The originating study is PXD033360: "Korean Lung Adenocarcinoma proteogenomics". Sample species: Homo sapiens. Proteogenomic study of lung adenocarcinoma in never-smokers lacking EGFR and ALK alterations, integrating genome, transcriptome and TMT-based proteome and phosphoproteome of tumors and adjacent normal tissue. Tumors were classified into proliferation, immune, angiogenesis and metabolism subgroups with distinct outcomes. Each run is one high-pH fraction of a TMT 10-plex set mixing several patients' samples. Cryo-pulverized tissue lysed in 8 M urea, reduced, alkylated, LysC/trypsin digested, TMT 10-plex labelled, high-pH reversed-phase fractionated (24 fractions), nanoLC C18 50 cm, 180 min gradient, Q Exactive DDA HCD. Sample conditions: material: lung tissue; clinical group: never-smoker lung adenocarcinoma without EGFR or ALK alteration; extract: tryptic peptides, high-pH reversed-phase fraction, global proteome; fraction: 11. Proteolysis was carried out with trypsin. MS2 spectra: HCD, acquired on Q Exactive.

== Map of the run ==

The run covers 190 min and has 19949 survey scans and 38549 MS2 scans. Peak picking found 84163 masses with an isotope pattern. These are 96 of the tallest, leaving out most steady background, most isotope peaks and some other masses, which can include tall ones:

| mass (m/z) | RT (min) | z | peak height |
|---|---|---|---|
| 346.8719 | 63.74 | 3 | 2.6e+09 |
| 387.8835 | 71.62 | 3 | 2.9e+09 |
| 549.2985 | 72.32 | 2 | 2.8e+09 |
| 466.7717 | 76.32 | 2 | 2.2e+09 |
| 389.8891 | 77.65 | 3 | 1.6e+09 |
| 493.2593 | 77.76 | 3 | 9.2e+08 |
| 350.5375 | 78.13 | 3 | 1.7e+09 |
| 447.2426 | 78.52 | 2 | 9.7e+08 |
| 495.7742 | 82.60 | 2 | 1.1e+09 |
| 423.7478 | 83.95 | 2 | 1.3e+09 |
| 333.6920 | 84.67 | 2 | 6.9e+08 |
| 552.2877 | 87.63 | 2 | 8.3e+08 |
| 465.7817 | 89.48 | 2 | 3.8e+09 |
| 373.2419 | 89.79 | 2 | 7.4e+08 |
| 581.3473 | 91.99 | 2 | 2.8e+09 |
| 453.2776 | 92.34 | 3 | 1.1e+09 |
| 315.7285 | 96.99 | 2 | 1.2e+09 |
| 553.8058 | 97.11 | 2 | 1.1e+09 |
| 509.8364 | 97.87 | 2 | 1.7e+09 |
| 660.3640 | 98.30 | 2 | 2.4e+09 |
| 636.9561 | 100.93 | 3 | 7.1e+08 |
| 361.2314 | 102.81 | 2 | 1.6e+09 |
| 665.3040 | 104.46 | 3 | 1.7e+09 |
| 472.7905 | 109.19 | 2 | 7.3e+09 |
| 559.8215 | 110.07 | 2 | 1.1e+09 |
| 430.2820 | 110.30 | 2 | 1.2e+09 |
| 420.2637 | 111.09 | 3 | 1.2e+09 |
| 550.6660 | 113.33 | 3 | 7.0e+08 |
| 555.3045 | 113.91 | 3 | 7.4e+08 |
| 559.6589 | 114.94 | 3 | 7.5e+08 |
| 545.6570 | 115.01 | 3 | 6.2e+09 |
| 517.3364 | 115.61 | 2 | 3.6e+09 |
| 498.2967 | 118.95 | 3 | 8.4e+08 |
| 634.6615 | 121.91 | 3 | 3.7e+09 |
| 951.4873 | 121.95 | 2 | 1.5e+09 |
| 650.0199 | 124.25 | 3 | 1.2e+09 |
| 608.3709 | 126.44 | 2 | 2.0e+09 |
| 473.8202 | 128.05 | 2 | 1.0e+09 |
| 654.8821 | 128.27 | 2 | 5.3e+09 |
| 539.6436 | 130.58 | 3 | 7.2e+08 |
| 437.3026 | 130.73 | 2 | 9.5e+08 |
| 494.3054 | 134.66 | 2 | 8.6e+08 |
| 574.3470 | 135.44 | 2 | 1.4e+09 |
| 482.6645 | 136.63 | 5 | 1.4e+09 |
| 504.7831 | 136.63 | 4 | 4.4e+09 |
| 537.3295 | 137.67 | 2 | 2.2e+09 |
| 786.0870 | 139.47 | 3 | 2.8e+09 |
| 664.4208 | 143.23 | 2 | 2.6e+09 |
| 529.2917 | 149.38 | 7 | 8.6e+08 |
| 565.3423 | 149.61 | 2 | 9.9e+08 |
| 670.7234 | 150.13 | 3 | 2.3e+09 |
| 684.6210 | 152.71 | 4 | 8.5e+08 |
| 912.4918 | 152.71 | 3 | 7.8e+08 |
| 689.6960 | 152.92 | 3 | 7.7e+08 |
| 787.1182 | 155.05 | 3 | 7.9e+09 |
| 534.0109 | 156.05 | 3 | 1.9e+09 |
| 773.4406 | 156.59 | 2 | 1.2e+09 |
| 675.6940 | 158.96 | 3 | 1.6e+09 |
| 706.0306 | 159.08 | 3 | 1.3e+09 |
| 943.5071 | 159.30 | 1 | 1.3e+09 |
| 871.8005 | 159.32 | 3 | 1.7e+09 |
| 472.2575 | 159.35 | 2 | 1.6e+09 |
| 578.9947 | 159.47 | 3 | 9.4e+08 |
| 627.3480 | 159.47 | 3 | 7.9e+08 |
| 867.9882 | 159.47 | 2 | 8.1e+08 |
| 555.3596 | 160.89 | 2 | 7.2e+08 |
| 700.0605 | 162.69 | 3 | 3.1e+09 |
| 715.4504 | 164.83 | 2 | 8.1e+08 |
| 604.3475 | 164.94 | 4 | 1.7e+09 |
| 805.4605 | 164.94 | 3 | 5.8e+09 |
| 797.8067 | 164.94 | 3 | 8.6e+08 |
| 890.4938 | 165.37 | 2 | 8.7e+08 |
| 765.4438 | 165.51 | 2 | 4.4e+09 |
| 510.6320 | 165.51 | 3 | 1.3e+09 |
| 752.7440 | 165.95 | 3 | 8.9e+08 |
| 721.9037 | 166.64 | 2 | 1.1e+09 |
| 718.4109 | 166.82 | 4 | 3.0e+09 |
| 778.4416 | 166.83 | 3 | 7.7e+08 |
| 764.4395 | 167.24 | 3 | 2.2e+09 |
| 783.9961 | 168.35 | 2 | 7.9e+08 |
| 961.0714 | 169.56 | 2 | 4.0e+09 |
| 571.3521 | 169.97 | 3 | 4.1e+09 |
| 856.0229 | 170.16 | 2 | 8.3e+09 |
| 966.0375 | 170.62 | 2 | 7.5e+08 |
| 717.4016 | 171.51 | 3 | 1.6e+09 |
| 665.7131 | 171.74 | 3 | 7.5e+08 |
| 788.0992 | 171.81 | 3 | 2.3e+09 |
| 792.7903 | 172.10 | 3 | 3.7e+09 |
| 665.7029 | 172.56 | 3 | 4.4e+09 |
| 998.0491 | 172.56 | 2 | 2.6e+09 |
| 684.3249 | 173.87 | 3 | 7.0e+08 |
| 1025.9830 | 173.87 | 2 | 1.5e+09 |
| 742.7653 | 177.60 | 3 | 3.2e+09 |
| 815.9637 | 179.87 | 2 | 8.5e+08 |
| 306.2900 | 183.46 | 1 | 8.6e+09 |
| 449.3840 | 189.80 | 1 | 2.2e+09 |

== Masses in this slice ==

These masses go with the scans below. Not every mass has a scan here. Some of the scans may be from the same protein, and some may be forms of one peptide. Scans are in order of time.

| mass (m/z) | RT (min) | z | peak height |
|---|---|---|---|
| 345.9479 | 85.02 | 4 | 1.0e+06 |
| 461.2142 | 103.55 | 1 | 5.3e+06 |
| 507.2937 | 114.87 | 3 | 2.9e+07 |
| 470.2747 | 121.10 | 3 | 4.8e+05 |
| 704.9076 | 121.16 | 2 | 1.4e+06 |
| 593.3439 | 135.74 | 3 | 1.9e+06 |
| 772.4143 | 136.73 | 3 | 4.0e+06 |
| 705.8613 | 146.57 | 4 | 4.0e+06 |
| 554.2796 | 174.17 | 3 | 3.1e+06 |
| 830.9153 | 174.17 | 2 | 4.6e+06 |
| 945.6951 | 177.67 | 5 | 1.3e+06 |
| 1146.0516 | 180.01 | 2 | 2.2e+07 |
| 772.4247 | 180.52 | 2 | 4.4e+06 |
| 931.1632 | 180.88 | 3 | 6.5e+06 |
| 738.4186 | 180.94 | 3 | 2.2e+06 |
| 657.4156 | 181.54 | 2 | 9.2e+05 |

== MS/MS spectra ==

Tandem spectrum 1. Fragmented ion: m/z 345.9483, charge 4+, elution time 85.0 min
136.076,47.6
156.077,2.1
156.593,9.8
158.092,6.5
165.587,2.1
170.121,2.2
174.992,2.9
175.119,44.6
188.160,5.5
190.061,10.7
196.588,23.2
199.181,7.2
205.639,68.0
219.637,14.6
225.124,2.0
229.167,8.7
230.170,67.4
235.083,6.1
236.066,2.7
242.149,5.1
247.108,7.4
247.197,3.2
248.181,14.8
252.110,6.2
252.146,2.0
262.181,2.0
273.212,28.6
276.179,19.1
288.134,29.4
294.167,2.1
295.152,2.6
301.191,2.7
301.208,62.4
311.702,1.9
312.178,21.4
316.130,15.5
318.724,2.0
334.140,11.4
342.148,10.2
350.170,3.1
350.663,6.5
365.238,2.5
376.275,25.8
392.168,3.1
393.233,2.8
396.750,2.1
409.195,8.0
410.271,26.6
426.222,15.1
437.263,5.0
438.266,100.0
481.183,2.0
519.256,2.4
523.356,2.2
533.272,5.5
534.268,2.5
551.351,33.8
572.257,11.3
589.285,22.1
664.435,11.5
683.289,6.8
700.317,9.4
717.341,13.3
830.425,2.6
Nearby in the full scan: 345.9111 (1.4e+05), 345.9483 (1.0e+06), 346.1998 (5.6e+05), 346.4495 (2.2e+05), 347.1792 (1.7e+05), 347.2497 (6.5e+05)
Candidates: {"[+229.1629]-AHLLQYNHR": 0.99}
From: Galectin-3 (LGALS3, P17931)
Matched peaks:
136.076,47.6 "imm. Y"
156.077,2.1 "unassigned"
156.593,9.8 "y(2)++"
158.092,6.5 "y(1)-NH3"
165.587,2.1 "unassigned"
170.121,2.2 "unassigned"
174.992,2.9 "unassigned"
175.119,44.6 "y(1)"
188.160,5.5 "unassigned"
190.061,10.7 "unassigned"
196.588,23.2 "unassigned"
199.181,7.2 "unassigned"
205.639,68.0 "unassigned"
219.637,14.6 "b(2)++"
225.124,2.0 "unassigned"
229.167,8.7 "unassigned"
230.170,67.4 "cleaved tag"
235.083,6.1 "unassigned"
236.066,2.7 "unassigned"
242.149,5.1 "LQ internal"
247.108,7.4 "unassigned"
247.197,3.2 "unassigned"
248.181,14.8 "unassigned"
252.110,6.2 "NH internal"
252.146,2.0 "unassigned"
262.181,2.0 "unassigned"
273.212,28.6 "a(1)"
276.179,19.1 "b(3)++"
288.134,29.4 "unassigned"
294.167,2.1 "y(2)-H2O"
295.152,2.6 "y(2)-NH3"
301.191,2.7 "unassigned"
301.208,62.4 "b(1)"
311.702,1.9 "unassigned"
312.178,21.4 "y(2)"
316.130,15.5 "unassigned"
318.724,2.0 "unassigned"
334.140,11.4 "unassigned"
342.148,10.2 "unassigned"
350.170,3.1 "unassigned"
350.663,6.5 "y(5)-NH3++"
365.238,2.5 "unassigned"
376.275,25.8 "unassigned"
392.168,3.1 "unassigned"
393.233,2.8 "unassigned"
396.750,2.1 "b(5)++"
409.195,8.0 "y(3)-NH3"
410.271,26.6 "a(2)"
426.222,15.1 "y(3)"
437.263,5.0 "unassigned"
438.266,100.0 "b(2)"
481.183,2.0 "unassigned"
519.256,2.4 "LQYN internal"
523.356,2.2 "a(3)"
533.272,5.5 "unassigned"
534.268,2.5 "unassigned"
551.351,33.8 "b(3)"
572.257,11.3 "y(4)-NH3"
589.285,22.1 "y(4)"
664.435,11.5 "b(4)"
683.289,6.8 "unassigned"
700.317,9.4 "y(5)-NH3"
717.341,13.3 "y(5)"
830.425,2.6 "y(6)"

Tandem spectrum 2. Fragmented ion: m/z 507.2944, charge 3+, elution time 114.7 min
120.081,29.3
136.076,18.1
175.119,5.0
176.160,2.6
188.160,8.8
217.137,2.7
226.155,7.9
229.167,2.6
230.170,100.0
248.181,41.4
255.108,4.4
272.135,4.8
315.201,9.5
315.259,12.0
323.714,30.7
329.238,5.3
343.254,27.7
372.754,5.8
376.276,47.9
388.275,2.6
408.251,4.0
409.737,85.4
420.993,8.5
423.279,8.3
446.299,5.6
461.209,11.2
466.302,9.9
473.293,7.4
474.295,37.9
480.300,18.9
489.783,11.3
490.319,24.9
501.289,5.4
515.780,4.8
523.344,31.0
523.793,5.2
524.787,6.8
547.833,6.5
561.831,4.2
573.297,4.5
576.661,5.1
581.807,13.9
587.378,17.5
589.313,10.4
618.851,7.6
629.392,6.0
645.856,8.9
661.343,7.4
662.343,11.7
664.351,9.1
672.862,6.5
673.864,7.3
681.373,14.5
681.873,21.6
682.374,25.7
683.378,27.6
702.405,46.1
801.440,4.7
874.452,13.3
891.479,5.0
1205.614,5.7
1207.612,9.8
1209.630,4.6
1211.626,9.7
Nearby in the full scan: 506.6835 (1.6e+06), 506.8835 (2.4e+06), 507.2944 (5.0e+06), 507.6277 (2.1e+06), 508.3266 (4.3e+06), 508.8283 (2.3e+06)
Candidates: {"[+229.1629]-LMLDGDRNK[+229.1629]": 0.99}
From: Plastin-3 (PLS3, P13797)
Matched peaks:
120.081,29.3 "unassigned"
136.076,18.1 "unassigned"
175.119,5.0 "unassigned"
176.160,2.6 "unassigned"
188.160,8.8 "unassigned"
217.137,2.7 "unassigned"
226.155,7.9 "unassigned"
229.167,2.6 "unassigned"
230.170,100.0 "cleaved tag"
248.181,41.4 "unassigned"
255.108,4.4 "unassigned"
272.135,4.8 "DR internal"
315.201,9.5 "y(3)-NH3++"
315.259,12.0 "a(1)"
323.714,30.7 "y(3)++"
329.238,5.3 "unassigned"
343.254,27.7 "b(1)"
372.754,5.8 "unassigned"
376.276,47.9 "y(1)"
388.275,2.6 "unassigned"
408.251,4.0 "unassigned"
409.737,85.4 "y(5)++"
420.993,8.5 "unassigned"
423.279,8.3 "unassigned"
446.299,5.6 "a(2)"
461.209,11.2 "unassigned"
466.302,9.9 "unassigned"
473.293,7.4 "y(2)-NH3"
474.295,37.9 "b(2)"
480.300,18.9 "unassigned"
489.783,11.3 "unassigned"
490.319,24.9 "y(2)"
501.289,5.4 "p-H2O+++"
515.780,4.8 "b(7)++"
523.344,31.0 "unassigned"
523.793,5.2 "y(7)++"
524.787,6.8 "unassigned"
547.833,6.5 "unassigned"
561.831,4.2 "unassigned"
573.297,4.5 "unassigned"
576.661,5.1 "unassigned"
581.807,13.9 "unassigned"
587.378,17.5 "b(3)"
589.313,10.4 "y(8)++"
618.851,7.6 "unassigned"
629.392,6.0 "y(3)-NH3"
645.856,8.9 "unassigned"
661.343,7.4 "unassigned"
662.343,11.7 "unassigned"
664.351,9.1 "unassigned"
672.862,6.5 "unassigned"
673.864,7.3 "unassigned"
681.373,14.5 "unassigned"
681.873,21.6 "unassigned"
682.374,25.7 "unassigned"
683.378,27.6 "unassigned"
702.405,46.1 "b(4)"
801.440,4.7 "y(5)-NH3"
874.452,13.3 "b(6)"
891.479,5.0 "unassigned"
1205.614,5.7 "unassigned"
1207.612,9.8 "unassigned"
1209.630,4.6 "unassigned"
1211.626,9.7 "unassigned"

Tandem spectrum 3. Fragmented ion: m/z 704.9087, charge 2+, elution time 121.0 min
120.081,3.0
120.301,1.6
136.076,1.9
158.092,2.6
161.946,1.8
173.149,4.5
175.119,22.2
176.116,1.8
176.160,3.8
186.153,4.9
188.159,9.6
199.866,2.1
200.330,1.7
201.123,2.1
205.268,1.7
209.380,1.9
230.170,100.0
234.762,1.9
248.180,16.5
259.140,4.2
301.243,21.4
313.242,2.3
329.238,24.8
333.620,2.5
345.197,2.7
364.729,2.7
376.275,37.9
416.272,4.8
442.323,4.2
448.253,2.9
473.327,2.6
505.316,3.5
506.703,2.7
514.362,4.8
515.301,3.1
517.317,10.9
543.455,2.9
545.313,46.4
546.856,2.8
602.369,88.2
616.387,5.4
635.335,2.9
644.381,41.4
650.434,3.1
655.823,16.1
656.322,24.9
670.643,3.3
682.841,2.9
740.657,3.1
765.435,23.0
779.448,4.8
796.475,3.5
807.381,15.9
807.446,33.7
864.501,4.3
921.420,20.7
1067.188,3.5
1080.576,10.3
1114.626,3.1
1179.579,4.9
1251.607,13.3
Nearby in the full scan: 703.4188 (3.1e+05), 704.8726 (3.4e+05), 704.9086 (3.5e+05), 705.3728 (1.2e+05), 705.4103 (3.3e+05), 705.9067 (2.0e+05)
Candidates: {"[+229.1629]-VSEVYPEK[+229.1629]": 0.99}
From: Solute carrier family 2, facilitated glucose transporter member 5 (SLC2A5, P22732)
Matched peaks:
120.081,3.0 "unassigned"
120.301,1.6 "unassigned"
136.076,1.9 "imm. Y"
158.092,2.6 "unassigned"
161.946,1.8 "unassigned"
173.149,4.5 "unassigned"
175.119,22.2 "unassigned"
176.116,1.8 "unassigned"
176.160,3.8 "unassigned"
186.153,4.9 "unassigned"
188.159,9.6 "unassigned"
199.866,2.1 "unassigned"
200.330,1.7 "unassigned"
201.123,2.1 "unassigned"
205.268,1.7 "unassigned"
209.380,1.9 "unassigned"
230.170,100.0 "cleaved tag"
234.762,1.9 "unassigned"
248.180,16.5 "unassigned"
259.140,4.2 "unassigned"
301.243,21.4 "a(1)"
313.242,2.3 "unassigned"
329.238,24.8 "b(1)"
333.620,2.5 "unassigned"
345.197,2.7 "unassigned"
364.729,2.7 "unassigned"
376.275,37.9 "y(1)"
416.272,4.8 "b(2)"
442.323,4.2 "unassigned"
448.253,2.9 "unassigned"
473.327,2.6 "unassigned"
505.316,3.5 "y(2)"
506.703,2.7 "unassigned"
514.362,4.8 "unassigned"
515.301,3.1 "unassigned"
517.317,10.9 "a(3)"
543.455,2.9 "unassigned"
545.313,46.4 "b(3)"
546.856,2.8 "unassigned"
602.369,88.2 "y(3)"
616.387,5.4 "a(4)"
635.335,2.9 "unassigned"
644.381,41.4 "b(4)"
650.434,3.1 "unassigned"
655.823,16.1 "unassigned"
656.322,24.9 "unassigned"
670.643,3.3 "unassigned"
682.841,2.9 "unassigned"
740.657,3.1 "unassigned"
765.435,23.0 "y(4)"
779.448,4.8 "a(5)"
796.475,3.5 "unassigned"
807.381,15.9 "unassigned"
807.446,33.7 "b(5)"
864.501,4.3 "y(5)"
921.420,20.7 "unassigned"
1067.188,3.5 "unassigned"
1080.576,10.3 "y(7)"
1114.626,3.1 "unassigned"
1179.579,4.9 "unassigned"
1251.607,13.3 "unassigned"

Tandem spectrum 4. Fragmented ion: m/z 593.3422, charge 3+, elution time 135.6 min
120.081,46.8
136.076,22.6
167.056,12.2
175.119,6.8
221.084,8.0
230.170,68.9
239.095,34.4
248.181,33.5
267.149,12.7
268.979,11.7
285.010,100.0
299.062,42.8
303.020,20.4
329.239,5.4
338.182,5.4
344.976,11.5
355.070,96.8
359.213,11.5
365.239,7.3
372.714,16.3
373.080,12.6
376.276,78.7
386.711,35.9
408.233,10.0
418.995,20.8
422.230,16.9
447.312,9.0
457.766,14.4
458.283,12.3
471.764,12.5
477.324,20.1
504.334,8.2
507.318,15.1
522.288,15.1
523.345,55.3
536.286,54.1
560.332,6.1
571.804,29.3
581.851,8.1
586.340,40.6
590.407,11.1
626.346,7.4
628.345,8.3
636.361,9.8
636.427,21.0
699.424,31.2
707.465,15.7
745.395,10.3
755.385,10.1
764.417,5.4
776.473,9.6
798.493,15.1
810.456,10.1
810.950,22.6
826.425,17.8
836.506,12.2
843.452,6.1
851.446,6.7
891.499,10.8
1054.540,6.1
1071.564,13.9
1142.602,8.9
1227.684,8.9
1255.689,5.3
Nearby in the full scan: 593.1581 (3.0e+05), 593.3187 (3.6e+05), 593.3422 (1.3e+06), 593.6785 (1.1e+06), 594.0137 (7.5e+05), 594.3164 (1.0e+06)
Candidates: {"[+229.1629]-ERQEAVEALFK[+229.1629]": 0.90}
From: Protein DOP1B (DOP1B, Q9Y3R5)
Matched peaks:
120.081,46.8 "imm. F"
136.076,22.6 "unassigned"
167.056,12.2 "unassigned"
175.119,6.8 "unassigned"
221.084,8.0 "unassigned"
230.170,68.9 "cleaved tag"
239.095,34.4 "unassigned"
248.181,33.5 "unassigned"
267.149,12.7 "unassigned"
268.979,11.7 "unassigned"
285.010,100.0 "unassigned"
299.062,42.8 "unassigned"
303.020,20.4 "unassigned"
329.239,5.4 "unassigned"
338.182,5.4 "unassigned"
344.976,11.5 "unassigned"
355.070,96.8 "unassigned"
359.213,11.5 "b(1)"
365.239,7.3 "unassigned"
372.714,16.3 "unassigned"
373.080,12.6 "unassigned"
376.276,78.7 "y(1)"
386.711,35.9 "b(4)++"
408.233,10.0 "unassigned"
418.995,20.8 "unassigned"
422.230,16.9 "b(5)++"
447.312,9.0 "unassigned"
457.766,14.4 "unassigned"
458.283,12.3 "unassigned"
471.764,12.5 "b(6)++"
477.324,20.1 "unassigned"
504.334,8.2 "unassigned"
507.318,15.1 "unassigned"
522.288,15.1 "unassigned"
523.345,55.3 "y(2)"
536.286,54.1 "b(7)++"
560.332,6.1 "unassigned"
571.804,29.3 "b(8)++"
581.851,8.1 "unassigned"
586.340,40.6 "unassigned"
590.407,11.1 "unassigned"
626.346,7.4 "b(3)-NH3"
628.345,8.3 "b(9)++"
636.361,9.8 "unassigned"
636.427,21.0 "y(3)"
699.424,31.2 "unassigned"
707.465,15.7 "y(4)"
745.395,10.3 "unassigned"
755.385,10.1 "b(4)-NH3"
764.417,5.4 "unassigned"
776.473,9.6 "unassigned"
798.493,15.1 "unassigned"
810.456,10.1 "unassigned"
810.950,22.6 "unassigned"
826.425,17.8 "b(5)-NH3"
836.506,12.2 "y(5)"
843.452,6.1 "b(5)"
851.446,6.7 "unassigned"
891.499,10.8 "unassigned"
1054.540,6.1 "b(7)-NH3"
1071.564,13.9 "b(7)"
1142.602,8.9 "b(8)"
1227.684,8.9 "a(9)"
1255.689,5.3 "b(9)"

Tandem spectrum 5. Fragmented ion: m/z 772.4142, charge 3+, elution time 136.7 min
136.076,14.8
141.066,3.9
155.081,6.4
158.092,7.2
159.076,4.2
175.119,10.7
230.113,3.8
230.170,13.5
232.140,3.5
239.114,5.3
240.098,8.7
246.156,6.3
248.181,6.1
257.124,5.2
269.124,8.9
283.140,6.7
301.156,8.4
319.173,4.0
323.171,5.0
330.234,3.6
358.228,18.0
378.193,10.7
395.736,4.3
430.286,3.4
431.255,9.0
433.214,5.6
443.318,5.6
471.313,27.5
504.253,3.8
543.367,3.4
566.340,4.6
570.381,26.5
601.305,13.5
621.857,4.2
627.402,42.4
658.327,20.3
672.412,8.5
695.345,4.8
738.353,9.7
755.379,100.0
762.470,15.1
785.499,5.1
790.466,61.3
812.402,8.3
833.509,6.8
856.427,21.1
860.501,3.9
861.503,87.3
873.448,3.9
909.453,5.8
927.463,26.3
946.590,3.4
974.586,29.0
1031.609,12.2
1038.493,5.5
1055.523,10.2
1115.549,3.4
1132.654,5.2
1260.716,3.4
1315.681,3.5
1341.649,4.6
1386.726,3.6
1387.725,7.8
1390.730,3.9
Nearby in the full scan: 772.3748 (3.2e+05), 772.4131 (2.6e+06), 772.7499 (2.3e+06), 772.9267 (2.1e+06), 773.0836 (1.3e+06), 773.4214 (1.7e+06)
Candidates: {"[+229.1629]-QIVGYAIGTQQATPGPANSGR": 0.99}
From: Cell adhesion molecule CEACAM1 (CEACAM1, P13688)
Matched peaks:
136.076,14.8 "imm. Y"
141.066,3.9 "GT-H2O internal"
155.081,6.4 "PG internal"
158.092,7.2 "y(1)-NH3"
159.076,4.2 "GT internal"
175.119,10.7 "y(1)"
230.113,3.8 "TQ internal"
230.170,13.5 "cleaved tag"
232.140,3.5 "y(2)"
239.114,5.3 "unassigned"
240.098,8.7 "unassigned"
246.156,6.3 "unassigned"
248.181,6.1 "unassigned"
257.124,5.2 "QQ internal"
269.124,8.9 "unassigned"
283.140,6.7 "PAN internal"
301.156,8.4 "y(6)++"
319.173,4.0 "y(3)"
323.171,5.0 "PGPA internal"
330.234,3.6 "a(1)"
358.228,18.0 "b(1)"
378.193,10.7 "y(8)++"
395.736,4.3 "unassigned"
430.286,3.4 "unassigned"
431.255,9.0 "unassigned"
433.214,5.6 "y(4)"
443.318,5.6 "a(2)"
471.313,27.5 "b(2)"
504.253,3.8 "y(5)"
543.367,3.4 "unassigned"
566.340,4.6 "unassigned"
570.381,26.5 "b(3)"
601.305,13.5 "y(6)"
621.857,4.2 "unassigned"
627.402,42.4 "b(4)"
658.327,20.3 "y(7)"
672.412,8.5 "unassigned"
695.345,4.8 "unassigned"
738.353,9.7 "y(8)-NH3"
755.379,100.0 "y(8)"
762.470,15.1 "a(5)"
785.499,5.1 "unassigned"
790.466,61.3 "b(5)"
812.402,8.3 "unassigned"
833.509,6.8 "a(6)"
856.427,21.1 "y(9)"
860.501,3.9 "unassigned"
861.503,87.3 "b(6)"
873.448,3.9 "unassigned"
909.453,5.8 "y(10)-H2O"
927.463,26.3 "y(10)"
946.590,3.4 "a(7)"
974.586,29.0 "b(7)"
1031.609,12.2 "b(8)"
1038.493,5.5 "y(11)-NH3"
1055.523,10.2 "y(11)"
1115.549,3.4 "unassigned"
1132.654,5.2 "b(9)"
1260.716,3.4 "b(10)"
1315.681,3.5 "unassigned"
1341.649,4.6 "y(14)"
1386.726,3.6 "unassigned"
1387.725,7.8 "unassigned"
1390.730,3.9 "unassigned"
Probable second peptide in the scan: [+229.1629]-SLLEIQQEEAR, 2+, precursor 772.93. Ions: 246.156 = y(2), 430.286 = b(2), 543.367 = b(3), 672.412 = b(4), 785.499 = b(5), 873.448 = y(7)

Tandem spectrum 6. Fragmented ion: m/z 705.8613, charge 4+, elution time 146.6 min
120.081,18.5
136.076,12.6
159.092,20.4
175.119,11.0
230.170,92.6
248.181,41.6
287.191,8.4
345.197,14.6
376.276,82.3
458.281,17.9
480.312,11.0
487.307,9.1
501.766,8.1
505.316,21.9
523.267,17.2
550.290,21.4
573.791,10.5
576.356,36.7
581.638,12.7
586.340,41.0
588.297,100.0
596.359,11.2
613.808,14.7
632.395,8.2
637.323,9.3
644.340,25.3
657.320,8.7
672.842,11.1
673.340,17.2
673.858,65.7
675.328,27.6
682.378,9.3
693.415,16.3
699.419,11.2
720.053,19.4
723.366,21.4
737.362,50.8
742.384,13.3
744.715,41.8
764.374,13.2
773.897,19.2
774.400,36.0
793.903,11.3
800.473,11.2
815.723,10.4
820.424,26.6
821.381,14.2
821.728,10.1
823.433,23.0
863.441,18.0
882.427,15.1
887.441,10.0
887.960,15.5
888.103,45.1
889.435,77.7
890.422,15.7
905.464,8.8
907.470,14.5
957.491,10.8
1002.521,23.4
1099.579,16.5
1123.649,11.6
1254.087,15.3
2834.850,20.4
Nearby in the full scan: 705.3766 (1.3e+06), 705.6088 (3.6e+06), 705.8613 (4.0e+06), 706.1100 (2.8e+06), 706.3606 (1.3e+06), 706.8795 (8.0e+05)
Candidates: {"[+229.1629]-GWDSVDREVAEIRQEDEAEK[+229.1629] with an M+1 precursor": 0.99}
From: Solute carrier family 2, facilitated glucose transporter member 5 (SLC2A5, P22732)
Matched peaks:
120.081,18.5 "unassigned"
136.076,12.6 "unassigned"
159.092,20.4 "imm. W"
175.119,11.0 "unassigned"
230.170,92.6 "cleaved tag"
248.181,41.6 "unassigned"
287.191,8.4 "b(1)"
345.197,14.6 "unassigned"
376.276,82.3 "y(1)"
458.281,17.9 "unassigned"
480.312,11.0 "unassigned"
487.307,9.1 "y(2)-H2O"
501.766,8.1 "unassigned"
505.316,21.9 "y(2)"
523.267,17.2 "b(7)++"
550.290,21.4 "unassigned"
573.791,10.5 "unassigned"
576.356,36.7 "y(3)"
581.638,12.7 "b(13)+++"
586.340,41.0 "unassigned"
588.297,100.0 "b(3)"
596.359,11.2 "unassigned"
613.808,14.7 "unassigned"
632.395,8.2 "unassigned"
637.323,9.3 "b(9)++"
644.340,25.3 "y(14)+++"
657.320,8.7 "b(4)-H2O"
672.842,11.1 "b(10)++"
673.340,17.2 "b(10)++ isotope"
673.858,65.7 "y(9)++"
675.328,27.6 "b(4)"
682.378,9.3 "unassigned"
693.415,16.3 "unassigned"
699.419,11.2 "unassigned"
720.053,19.4 "unassigned"
723.366,21.4 "unassigned"
737.362,50.8 "b(11)++"
742.384,13.3 "unassigned"
744.715,41.8 "y(17)+++"
764.374,13.2 "unassigned"
773.897,19.2 "y(11)++"
774.400,36.0 "b(5)"
793.903,11.3 "b(12)++"
800.473,11.2 "unassigned"
815.723,10.4 "unassigned"
820.424,26.6 "y(5)"
821.381,14.2 "unassigned"
821.728,10.1 "unassigned"
823.433,23.0 "y(12)++"
863.441,18.0 "b(13)-NH3++"
882.427,15.1 "unassigned"
887.441,10.0 "unassigned"
887.960,15.5 "y(13)++"
888.103,45.1 "unassigned"
889.435,77.7 "unassigned"
890.422,15.7 "unassigned"
905.464,8.8 "unassigned"
907.470,14.5 "unassigned"
957.491,10.8 "y(14)-NH3++"
1002.521,23.4 "unassigned"
1099.579,16.5 "unassigned"
1123.649,11.6 "unassigned"
1254.087,15.3 "unassigned"
2834.850,20.4 "unassigned"

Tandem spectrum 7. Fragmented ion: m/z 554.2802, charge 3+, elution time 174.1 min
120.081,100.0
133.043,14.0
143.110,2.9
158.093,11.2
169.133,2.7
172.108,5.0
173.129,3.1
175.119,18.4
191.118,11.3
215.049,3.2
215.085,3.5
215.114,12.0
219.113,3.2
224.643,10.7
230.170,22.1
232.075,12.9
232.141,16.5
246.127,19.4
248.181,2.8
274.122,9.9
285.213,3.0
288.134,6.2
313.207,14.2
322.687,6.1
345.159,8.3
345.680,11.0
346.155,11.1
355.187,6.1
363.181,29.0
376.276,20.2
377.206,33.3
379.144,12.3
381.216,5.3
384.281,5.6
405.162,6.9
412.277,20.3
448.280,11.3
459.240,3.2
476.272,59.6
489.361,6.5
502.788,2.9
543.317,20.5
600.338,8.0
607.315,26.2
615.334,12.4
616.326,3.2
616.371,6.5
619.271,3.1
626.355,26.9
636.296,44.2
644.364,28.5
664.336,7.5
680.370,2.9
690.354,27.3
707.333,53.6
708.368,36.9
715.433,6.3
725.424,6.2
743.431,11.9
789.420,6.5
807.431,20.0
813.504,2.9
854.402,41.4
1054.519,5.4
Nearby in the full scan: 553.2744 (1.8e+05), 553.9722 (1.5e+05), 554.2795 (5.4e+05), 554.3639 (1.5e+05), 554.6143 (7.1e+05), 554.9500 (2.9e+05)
Candidates: {"[+229.1629]-M[+15.9949]VMTVFAC[+57.0215]LMGR": 0.98}
From: Plastin-3 (PLS3, P13797)
Matched peaks:
120.081,100.0 "imm. F"
133.043,14.0 "imm. C(cam)"
143.110,2.9 "unassigned"
158.093,11.2 "y(1)-NH3"
169.133,2.7 "unassigned"
172.108,5.0 "unassigned"
173.129,3.1 "unassigned"
175.119,18.4 "y(1)"
191.118,11.3 "FA-CO internal"
215.049,3.2 "unassigned"
215.085,3.5 "unassigned"
215.114,12.0 "y(2)-NH3"
219.113,3.2 "FA internal"
224.643,10.7 "unassigned"
230.170,22.1 "cleaved tag"
232.075,12.9 "AC[+57.0215] internal"
232.141,16.5 "y(2)"
246.127,19.4 "C[+57.0215]L-CO internal"
248.181,2.8 "unassigned"
274.122,9.9 "C[+57.0215]L internal"
285.213,3.0 "unassigned"
288.134,6.2 "unassigned"
313.207,14.2 "unassigned"
322.687,6.1 "unassigned"
345.159,8.3 "AC[+57.0215]L internal"
345.680,11.0 "unassigned"
346.155,11.1 "y(3)-NH3"
355.187,6.1 "unassigned"
363.181,29.0 "y(3)"
376.276,20.2 "unassigned"
377.206,33.3 "b(1)"
379.144,12.3 "FAC[+57.0215] internal"
381.216,5.3 "unassigned"
384.281,5.6 "unassigned"
405.162,6.9 "C[+57.0215]LM internal"
412.277,20.3 "b(2)-CH4SO"
448.280,11.3 "a(2)"
459.240,3.2 "y(4)-NH3"
476.272,59.6 "b(2)"
489.361,6.5 "unassigned"
502.788,2.9 "unassigned"
543.317,20.5 "b(3)-CH4SO"
600.338,8.0 "unassigned"
607.315,26.2 "b(3)"
615.334,12.4 "unassigned"
616.326,3.2 "unassigned"
616.371,6.5 "unassigned"
619.271,3.1 "y(5)-NH3"
626.355,26.9 "unassigned"
636.296,44.2 "y(5)"
644.364,28.5 "b(4)-CH4SO"
664.336,7.5 "unassigned"
680.370,2.9 "a(4)"
690.354,27.3 "b(4)-H2O"
707.333,53.6 "y(6)"
708.368,36.9 "b(4)"
715.433,6.3 "unassigned"
725.424,6.2 "unassigned"
743.431,11.9 "b(5)-CH4SO"
789.420,6.5 "b(5)-H2O"
807.431,20.0 "b(5)"
813.504,2.9 "unassigned"
854.402,41.4 "y(7)"
1054.519,5.4 "y(9)"

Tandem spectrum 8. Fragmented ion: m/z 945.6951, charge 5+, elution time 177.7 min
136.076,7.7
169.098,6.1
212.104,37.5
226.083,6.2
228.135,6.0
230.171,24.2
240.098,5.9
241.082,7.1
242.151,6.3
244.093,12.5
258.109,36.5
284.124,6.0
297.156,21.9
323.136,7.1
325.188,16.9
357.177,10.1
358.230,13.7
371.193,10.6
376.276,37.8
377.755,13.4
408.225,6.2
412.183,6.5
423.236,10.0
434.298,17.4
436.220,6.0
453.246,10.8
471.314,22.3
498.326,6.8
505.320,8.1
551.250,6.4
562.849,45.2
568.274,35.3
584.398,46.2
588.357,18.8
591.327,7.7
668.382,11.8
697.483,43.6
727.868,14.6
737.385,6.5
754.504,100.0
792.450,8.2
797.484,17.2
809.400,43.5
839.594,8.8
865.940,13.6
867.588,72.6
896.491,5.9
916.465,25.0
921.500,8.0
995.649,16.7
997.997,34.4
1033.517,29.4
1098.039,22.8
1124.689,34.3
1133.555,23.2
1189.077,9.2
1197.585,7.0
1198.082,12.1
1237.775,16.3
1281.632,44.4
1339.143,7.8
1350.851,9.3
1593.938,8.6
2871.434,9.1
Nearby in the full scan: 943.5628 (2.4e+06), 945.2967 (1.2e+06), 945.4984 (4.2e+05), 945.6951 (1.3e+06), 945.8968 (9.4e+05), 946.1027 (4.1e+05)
Candidates: {"[+229.1629]-QILLGIQELLNEPNIQDPAQAEAYTIYC[+57.0215]QNRVEYEK[+229.1629] with an M+2 precursor": 0.80, "[+229.1629]-QILLGIQELLNEPN[+0.9840]IQDPAQAEAYTIYC[+57.0215]QNRVEYEK[+229.1629] with an M+1 precursor": 0.15}
A deamidated peptide is hard to tell from a heavier isotope of the unmodified one.
From: SUMO-conjugating enzyme UBC9 (UBE2I, P63279)
Matched peaks (best match):
136.076,7.7 "imm. Y"
169.098,6.1 "PA internal"
212.104,37.5 "PN internal"
226.083,6.2 "NE-H2O internal"
228.135,6.0 "LN internal"
230.171,24.2 "cleaved tag"
240.098,5.9 "QE-H2O internal"
241.082,7.1 "unassigned"
242.151,6.3 "IQ internal"
244.093,12.5 "NE internal"
258.109,36.5 "QE internal"
284.124,6.0 "DPA internal"
297.156,21.9 "PAQ internal"
323.136,7.1 "unassigned"
325.188,16.9 "PNI internal"
357.177,10.1 "LNE internal"
358.230,13.7 "b(1)"
371.193,10.6 "IQE internal"
376.276,37.8 "y(1)"
377.755,13.4 "unassigned"
408.225,6.2 "unassigned"
412.183,6.5 "QDPA internal"
423.236,10.0 "unassigned"
434.298,17.4 "unassigned"
436.220,6.0 "unassigned"
453.246,10.8 "PNIQ internal"
471.314,22.3 "b(2)"
498.326,6.8 "unassigned"
505.320,8.1 "y(2)"
551.250,6.4 "unassigned"
562.849,45.2 "unassigned"
568.274,35.3 "PNIQD internal"
584.398,46.2 "b(3)"
588.357,18.8 "unassigned"
591.327,7.7 "unassigned"
668.382,11.8 "y(3)"
697.483,43.6 "b(4)"
727.868,14.6 "y(9)++"
737.385,6.5 "unassigned"
754.504,100.0 "b(5)"
792.450,8.2 "unassigned"
797.484,17.2 "unassigned"
809.400,43.5 "y(10)++"
839.594,8.8 "a(6)"
865.940,13.6 "y(11)++"
867.588,72.6 "b(6)"
896.491,5.9 "y(5)"
916.465,25.0 "y(12)++"
921.500,8.0 "unassigned"
995.649,16.7 "b(7)"
997.997,34.4 "y(13)++"
1033.517,29.4 "y(14)++"
1098.039,22.8 "y(15)++"
1124.689,34.3 "b(8)"
1133.555,23.2 "y(16)++"
1189.077,9.2 "y(17)-NH3++"
1197.585,7.0 "y(17)++"
1198.082,12.1 "y(17)++ isotope"
1237.775,16.3 "b(9)"
1281.632,44.4 "y(19)++"
1339.143,7.8 "y(20)++"
1350.851,9.3 "b(10)"
1593.938,8.6 "b(12)"
2871.434,9.1 "unassigned"

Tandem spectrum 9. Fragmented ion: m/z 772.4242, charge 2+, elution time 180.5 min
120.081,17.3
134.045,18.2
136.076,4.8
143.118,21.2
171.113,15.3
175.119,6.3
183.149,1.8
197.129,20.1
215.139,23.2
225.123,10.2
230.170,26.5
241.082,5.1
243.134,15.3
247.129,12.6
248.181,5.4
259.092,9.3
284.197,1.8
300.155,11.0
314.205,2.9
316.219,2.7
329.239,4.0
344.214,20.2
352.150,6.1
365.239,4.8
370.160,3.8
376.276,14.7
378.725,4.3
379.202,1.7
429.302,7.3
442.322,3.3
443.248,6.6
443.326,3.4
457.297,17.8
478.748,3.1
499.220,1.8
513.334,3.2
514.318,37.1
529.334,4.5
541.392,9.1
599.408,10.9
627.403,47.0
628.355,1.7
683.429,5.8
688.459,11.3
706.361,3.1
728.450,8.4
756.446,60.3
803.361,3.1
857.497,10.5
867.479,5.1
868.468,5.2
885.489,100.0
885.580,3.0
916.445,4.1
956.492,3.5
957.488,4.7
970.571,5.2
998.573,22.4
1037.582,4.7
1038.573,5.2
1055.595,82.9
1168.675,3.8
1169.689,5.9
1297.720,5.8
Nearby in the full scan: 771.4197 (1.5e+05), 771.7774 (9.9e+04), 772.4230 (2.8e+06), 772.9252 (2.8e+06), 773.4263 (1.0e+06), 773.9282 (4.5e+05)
Candidates: {"[+229.1629]-NLGLEELGIELD": 0.99}
From: Dihydrolipoyl dehydrogenase, mitochondrial (DLD, P09622)
Matched peaks:
120.081,17.3 "unassigned"
134.045,18.2 "y(1)"
136.076,4.8 "unassigned"
143.118,21.2 "LG-CO internal"
171.113,15.3 "LG internal"
175.119,6.3 "unassigned"
183.149,1.8 "unassigned"
197.129,20.1 "unassigned"
215.139,23.2 "LE-CO internal"
225.123,10.2 "LE-H2O internal"
230.170,26.5 "cleaved tag"
241.082,5.1 "EE-H2O internal"
243.134,15.3 "LE internal"
247.129,12.6 "y(2)"
248.181,5.4 "unassigned"
259.092,9.3 "EE internal"
284.197,1.8 "LGL internal"
300.155,11.0 "GLE internal"
314.205,2.9 "unassigned"
316.219,2.7 "a(1)"
329.239,4.0 "unassigned"
344.214,20.2 "b(1)"
352.150,6.1 "unassigned"
365.239,4.8 "unassigned"
370.160,3.8 "unassigned"
376.276,14.7 "unassigned"
378.725,4.3 "unassigned"
379.202,1.7 "unassigned"
429.302,7.3 "a(2)"
442.322,3.3 "unassigned"
443.248,6.6 "unassigned"
443.326,3.4 "unassigned"
457.297,17.8 "b(2)"
478.748,3.1 "unassigned"
499.220,1.8 "unassigned"
513.334,3.2 "unassigned"
514.318,37.1 "b(3)"
529.334,4.5 "unassigned"
541.392,9.1 "unassigned"
599.408,10.9 "a(4)"
627.403,47.0 "b(4)"
628.355,1.7 "unassigned"
683.429,5.8 "unassigned"
688.459,11.3 "unassigned"
706.361,3.1 "unassigned"
728.450,8.4 "a(5)"
756.446,60.3 "b(5)"
803.361,3.1 "unassigned"
857.497,10.5 "a(6)"
867.479,5.1 "b(6)-H2O"
868.468,5.2 "b(6)-NH3"
885.489,100.0 "b(6)"
885.580,3.0 "unassigned"
916.445,4.1 "unassigned"
956.492,3.5 "unassigned"
957.488,4.7 "unassigned"
970.571,5.2 "a(7)"
998.573,22.4 "b(7)"
1037.582,4.7 "b(8)-H2O"
1038.573,5.2 "b(8)-NH3"
1055.595,82.9 "b(8)"
1168.675,3.8 "b(9)"
1169.689,5.9 "unassigned"
1297.720,5.8 "b(10)"

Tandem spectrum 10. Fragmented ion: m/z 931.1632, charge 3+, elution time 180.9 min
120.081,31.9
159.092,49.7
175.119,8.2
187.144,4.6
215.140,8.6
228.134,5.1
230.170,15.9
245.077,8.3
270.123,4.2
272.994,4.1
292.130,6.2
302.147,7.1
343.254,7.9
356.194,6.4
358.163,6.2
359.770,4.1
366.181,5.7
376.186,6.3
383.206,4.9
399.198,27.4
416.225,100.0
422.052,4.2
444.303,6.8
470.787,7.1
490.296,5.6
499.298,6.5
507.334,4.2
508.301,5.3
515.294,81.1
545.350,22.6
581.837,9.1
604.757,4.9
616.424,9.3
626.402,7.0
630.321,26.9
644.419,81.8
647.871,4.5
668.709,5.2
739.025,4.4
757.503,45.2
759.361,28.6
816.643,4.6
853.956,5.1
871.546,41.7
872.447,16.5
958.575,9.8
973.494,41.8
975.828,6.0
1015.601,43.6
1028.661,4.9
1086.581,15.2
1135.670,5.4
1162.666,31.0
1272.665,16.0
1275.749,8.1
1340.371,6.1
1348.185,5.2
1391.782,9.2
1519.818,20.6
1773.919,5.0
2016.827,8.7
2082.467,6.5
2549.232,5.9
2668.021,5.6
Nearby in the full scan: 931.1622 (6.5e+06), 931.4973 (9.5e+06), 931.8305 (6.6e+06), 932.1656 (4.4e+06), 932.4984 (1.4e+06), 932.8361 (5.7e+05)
Candidates: {"[+229.1629]-LTTVLNSGFLDEWLTLEDVPSGR": 0.99}
From: Extended synaptotagmin-1 (ESYT1, Q9BSJ8)
Matched peaks:
120.081,31.9 "imm. F"
159.092,49.7 "imm. W"
175.119,8.2 "y(1)"
187.144,4.6 "LT-CO internal"
215.140,8.6 "LT internal"
228.134,5.1 "LN internal"
230.170,15.9 "cleaved tag"
245.077,8.3 "DE internal"
270.123,4.2 "unassigned"
272.994,4.1 "unassigned"
292.130,6.2 "SGF internal"
302.147,7.1 "y(3)-NH3"
343.254,7.9 "b(1)"
356.194,6.4 "unassigned"
358.163,6.2 "LDE internal"
359.770,4.1 "unassigned"
366.181,5.7 "unassigned"
376.186,6.3 "FLD internal"
383.206,4.9 "unassigned"
399.198,27.4 "y(4)-NH3"
416.225,100.0 "y(4)"
422.052,4.2 "unassigned"
444.303,6.8 "b(2)"
470.787,7.1 "unassigned"
490.296,5.6 "unassigned"
499.298,6.5 "unassigned"
507.334,4.2 "unassigned"
508.301,5.3 "unassigned"
515.294,81.1 "y(5)"
545.350,22.6 "b(3)"
581.837,9.1 "unassigned"
604.757,4.9 "unassigned"
616.424,9.3 "a(4)"
626.402,7.0 "b(4)-H2O"
630.321,26.9 "y(6)"
644.419,81.8 "b(4)"
647.871,4.5 "unassigned"
668.709,5.2 "unassigned"
739.025,4.4 "unassigned"
757.503,45.2 "b(5)"
759.361,28.6 "y(7)"
816.643,4.6 "unassigned"
853.956,5.1 "unassigned"
871.546,41.7 "b(6)"
872.447,16.5 "y(8)"
958.575,9.8 "b(7)"
973.494,41.8 "y(9)"
975.828,6.0 "unassigned"
1015.601,43.6 "b(8)"
1028.661,4.9 "unassigned"
1086.581,15.2 "y(10)"
1135.670,5.4 "unassigned"
1162.666,31.0 "b(9)"
1272.665,16.0 "y(11)"
1275.749,8.1 "b(10)"
1340.371,6.1 "unassigned"
1348.185,5.2 "unassigned"
1391.782,9.2 "unassigned"
1519.818,20.6 "b(12)"
1773.919,5.0 "unassigned"
2016.827,8.7 "unassigned"
2082.467,6.5 "unassigned"
2549.232,5.9 "unassigned"
2668.021,5.6 "unassigned"

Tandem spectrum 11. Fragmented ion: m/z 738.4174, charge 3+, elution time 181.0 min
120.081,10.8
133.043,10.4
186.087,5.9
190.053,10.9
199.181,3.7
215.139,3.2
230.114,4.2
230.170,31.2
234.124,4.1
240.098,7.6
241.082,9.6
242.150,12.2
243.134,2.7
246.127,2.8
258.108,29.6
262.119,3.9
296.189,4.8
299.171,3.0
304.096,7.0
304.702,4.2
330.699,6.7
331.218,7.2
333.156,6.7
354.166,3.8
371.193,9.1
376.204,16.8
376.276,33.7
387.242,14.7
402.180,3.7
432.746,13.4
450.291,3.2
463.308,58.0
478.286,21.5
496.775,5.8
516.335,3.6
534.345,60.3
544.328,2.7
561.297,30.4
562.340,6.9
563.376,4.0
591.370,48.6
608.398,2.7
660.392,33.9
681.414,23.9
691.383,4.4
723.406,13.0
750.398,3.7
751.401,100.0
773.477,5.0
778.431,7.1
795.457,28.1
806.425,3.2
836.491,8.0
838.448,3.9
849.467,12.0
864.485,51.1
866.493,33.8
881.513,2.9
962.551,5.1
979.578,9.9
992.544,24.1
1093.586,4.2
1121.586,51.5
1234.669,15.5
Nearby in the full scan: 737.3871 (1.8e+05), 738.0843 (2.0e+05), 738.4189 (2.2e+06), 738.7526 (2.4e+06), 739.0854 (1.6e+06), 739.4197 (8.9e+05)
Candidates: {"[+229.1629]-TFLC[+57.0215]IQELIANFASK[+229.1629]": 0.99}
From: Protein DOP1B (DOP1B, Q9Y3R5)
Matched peaks:
120.081,10.8 "imm. F"
133.043,10.4 "imm. C(cam)"
186.087,5.9 "AN internal"
190.053,10.9 "unassigned"
199.181,3.7 "unassigned"
215.139,3.2 "EL-CO internal"
230.114,4.2 "QE-CO internal"
230.170,31.2 "cleaved tag"
234.124,4.1 "NF-CO internal"
240.098,7.6 "QE-H2O internal"
241.082,9.6 "unassigned"
242.150,12.2 "IQ internal"
243.134,2.7 "EL internal"
246.127,2.8 "unassigned"
258.108,29.6 "QE internal"
262.119,3.9 "NF internal"
296.189,4.8 "unassigned"
299.171,3.0 "IAN internal"
304.096,7.0 "unassigned"
304.702,4.2 "unassigned"
330.699,6.7 "unassigned"
331.218,7.2 "b(1)"
333.156,6.7 "ANF internal"
354.166,3.8 "unassigned"
371.193,9.1 "IQE internal"
376.204,16.8 "unassigned"
376.276,33.7 "y(1)"
387.242,14.7 "unassigned"
402.180,3.7 "C[+57.0215]IQ internal"
432.746,13.4 "unassigned"
450.291,3.2 "a(2)"
463.308,58.0 "y(2)"
478.286,21.5 "b(2)"
496.775,5.8 "unassigned"
516.335,3.6 "y(3)-H2O"
534.345,60.3 "y(3)"
544.328,2.7 "unassigned"
561.297,30.4 "unassigned"
562.340,6.9 "unassigned"
563.376,4.0 "a(3)"
591.370,48.6 "b(3)"
608.398,2.7 "unassigned"
660.392,33.9 "unassigned"
681.414,23.9 "y(4)"
691.383,4.4 "unassigned"
723.406,13.0 "a(4)"
750.398,3.7 "unassigned"
751.401,100.0 "b(4)"
773.477,5.0 "unassigned"
778.431,7.1 "y(5)-NH3"
795.457,28.1 "y(5)"
806.425,3.2 "unassigned"
836.491,8.0 "a(5)"
838.448,3.9 "unassigned"
849.467,12.0 "y(6)-NH3"
864.485,51.1 "b(5)"
866.493,33.8 "y(6)"
881.513,2.9 "unassigned"
962.551,5.1 "y(7)-NH3"
979.578,9.9 "y(7)"
992.544,24.1 "b(6)"
1093.586,4.2 "a(7)"
1121.586,51.5 "b(7)"
1234.669,15.5 "b(8)"

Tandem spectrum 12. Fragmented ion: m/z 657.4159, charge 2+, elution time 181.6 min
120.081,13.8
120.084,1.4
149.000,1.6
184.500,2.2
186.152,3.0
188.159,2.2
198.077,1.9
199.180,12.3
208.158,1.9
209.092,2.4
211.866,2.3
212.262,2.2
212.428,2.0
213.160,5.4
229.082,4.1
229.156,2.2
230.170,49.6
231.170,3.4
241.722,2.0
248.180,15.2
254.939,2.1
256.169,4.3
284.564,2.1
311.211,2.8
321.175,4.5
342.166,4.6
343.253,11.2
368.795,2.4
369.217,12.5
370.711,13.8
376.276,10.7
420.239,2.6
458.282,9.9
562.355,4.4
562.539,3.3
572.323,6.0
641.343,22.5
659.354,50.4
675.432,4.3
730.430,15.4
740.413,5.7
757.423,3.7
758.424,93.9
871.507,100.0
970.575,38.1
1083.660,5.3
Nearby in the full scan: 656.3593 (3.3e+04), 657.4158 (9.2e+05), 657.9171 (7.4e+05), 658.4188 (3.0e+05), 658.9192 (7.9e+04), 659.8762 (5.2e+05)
Candidates: {"[+229.1629]-IDNSVLVLIV": 0.99}
From: Apoptosis-inducing factor 1, mitochondrial (AIFM1, O95831)
Matched peaks:
120.081,13.8 "unassigned"
120.084,1.4 "unassigned"
149.000,1.6 "unassigned"
184.500,2.2 "unassigned"
186.152,3.0 "unassigned"
188.159,2.2 "unassigned"
198.077,1.9 "unassigned"
199.180,12.3 "unassigned"
208.158,1.9 "unassigned"
209.092,2.4 "unassigned"
211.866,2.3 "unassigned"
212.262,2.2 "unassigned"
212.428,2.0 "unassigned"
213.160,5.4 "y(2)-H2O"
229.082,4.1 "unassigned"
229.156,2.2 "unassigned"
230.170,49.6 "cleaved tag"
231.170,3.4 "y(2)"
241.722,2.0 "unassigned"
248.180,15.2 "unassigned"
254.939,2.1 "unassigned"
256.169,4.3 "unassigned"
284.564,2.1 "unassigned"
311.211,2.8 "unassigned"
321.175,4.5 "unassigned"
342.166,4.6 "unassigned"
343.253,11.2 "b(1)"
368.795,2.4 "unassigned"
369.217,12.5 "unassigned"
370.711,13.8 "unassigned"
376.276,10.7 "unassigned"
420.239,2.6 "unassigned"
458.282,9.9 "b(2)"
562.355,4.4 "unassigned"
562.539,3.3 "unassigned"
572.323,6.0 "b(3)"
641.343,22.5 "b(4)-H2O"
659.354,50.4 "b(4)"
675.432,4.3 "unassigned"
730.430,15.4 "a(5)"
740.413,5.7 "b(5)-H2O"
757.423,3.7 "unassigned"
758.424,93.9 "b(5)"
871.507,100.0 "b(6)"
970.575,38.1 "b(7)"
1083.660,5.3 "b(8)"

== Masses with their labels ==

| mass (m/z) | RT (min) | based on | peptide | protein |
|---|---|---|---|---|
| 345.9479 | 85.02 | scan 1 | [+229.1629]-AHLLQYNHR | LGALS3 |
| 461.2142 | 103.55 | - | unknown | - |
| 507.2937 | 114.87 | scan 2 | [+229.1629]-LMLDGDRNK[+229.1629] | PLS3 |
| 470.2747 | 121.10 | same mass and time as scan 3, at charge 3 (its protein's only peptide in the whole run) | [+229.1629]-VSEVYPEK[+229.1629] | SLC2A5 (rests on one peptide) |
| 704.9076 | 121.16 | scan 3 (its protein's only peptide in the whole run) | [+229.1629]-VSEVYPEK[+229.1629] | SLC2A5 (rests on one peptide) |
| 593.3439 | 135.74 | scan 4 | [+229.1629]-ERQEAVEALFK[+229.1629] | DOP1B |
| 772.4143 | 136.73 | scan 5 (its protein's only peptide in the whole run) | [+229.1629]-QIVGYAIGTQQATPGPANSGR | CEACAM1 (rests on one peptide) |
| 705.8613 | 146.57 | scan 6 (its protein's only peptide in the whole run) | [+229.1629]-GWDSVDREVAEIRQEDEAEK[+229.1629] with an M+1 precursor | SLC2A5 (rests on one peptide) |
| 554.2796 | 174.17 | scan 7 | [+229.1629]-M[+15.9949]VMTVFAC[+57.0215]LMGR | PLS3 |
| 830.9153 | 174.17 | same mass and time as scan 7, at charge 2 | [+229.1629]-M[+15.9949]VMTVFAC[+57.0215]LMGR | PLS3 |
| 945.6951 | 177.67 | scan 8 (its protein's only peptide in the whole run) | [+229.1629]-QILLGIQELLNEPNIQDPAQAEAYTIYC[+57.0215]QNRVEYEK[+229.1629] with an M+2 precursor (uncertain) | UBE2I (rests on one peptide) |
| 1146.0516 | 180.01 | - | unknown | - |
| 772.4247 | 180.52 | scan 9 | [+229.1629]-NLGLEELGIELD | DLD |
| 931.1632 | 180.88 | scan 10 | [+229.1629]-LTTVLNSGFLDEWLTLEDVPSGR | ESYT1 |
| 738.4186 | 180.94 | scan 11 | [+229.1629]-TFLC[+57.0215]IQELIANFASK[+229.1629] | DOP1B |
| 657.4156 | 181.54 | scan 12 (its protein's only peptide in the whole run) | [+229.1629]-IDNSVLVLIV | AIFM1 (rests on one peptide) |

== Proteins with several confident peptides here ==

- Scans 2 and 7: 2 peptides of Plastin-3 (PLS3, P13797). These scans cover residues 60-68 and 614-625 of its 630 residues.
- Scans 3 and 6: 2 peptides of Solute carrier family 2, facilitated glucose transporter member 5 (SLC2A5, P22732). These scans cover residues 239-258 and 481-488 of its 501 residues.
- Scans 4 and 11: 2 peptides of Protein DOP1B (DOP1B, Q9Y3R5). These scans cover residues 626-640 and 1216-1226 of its 2298 residues.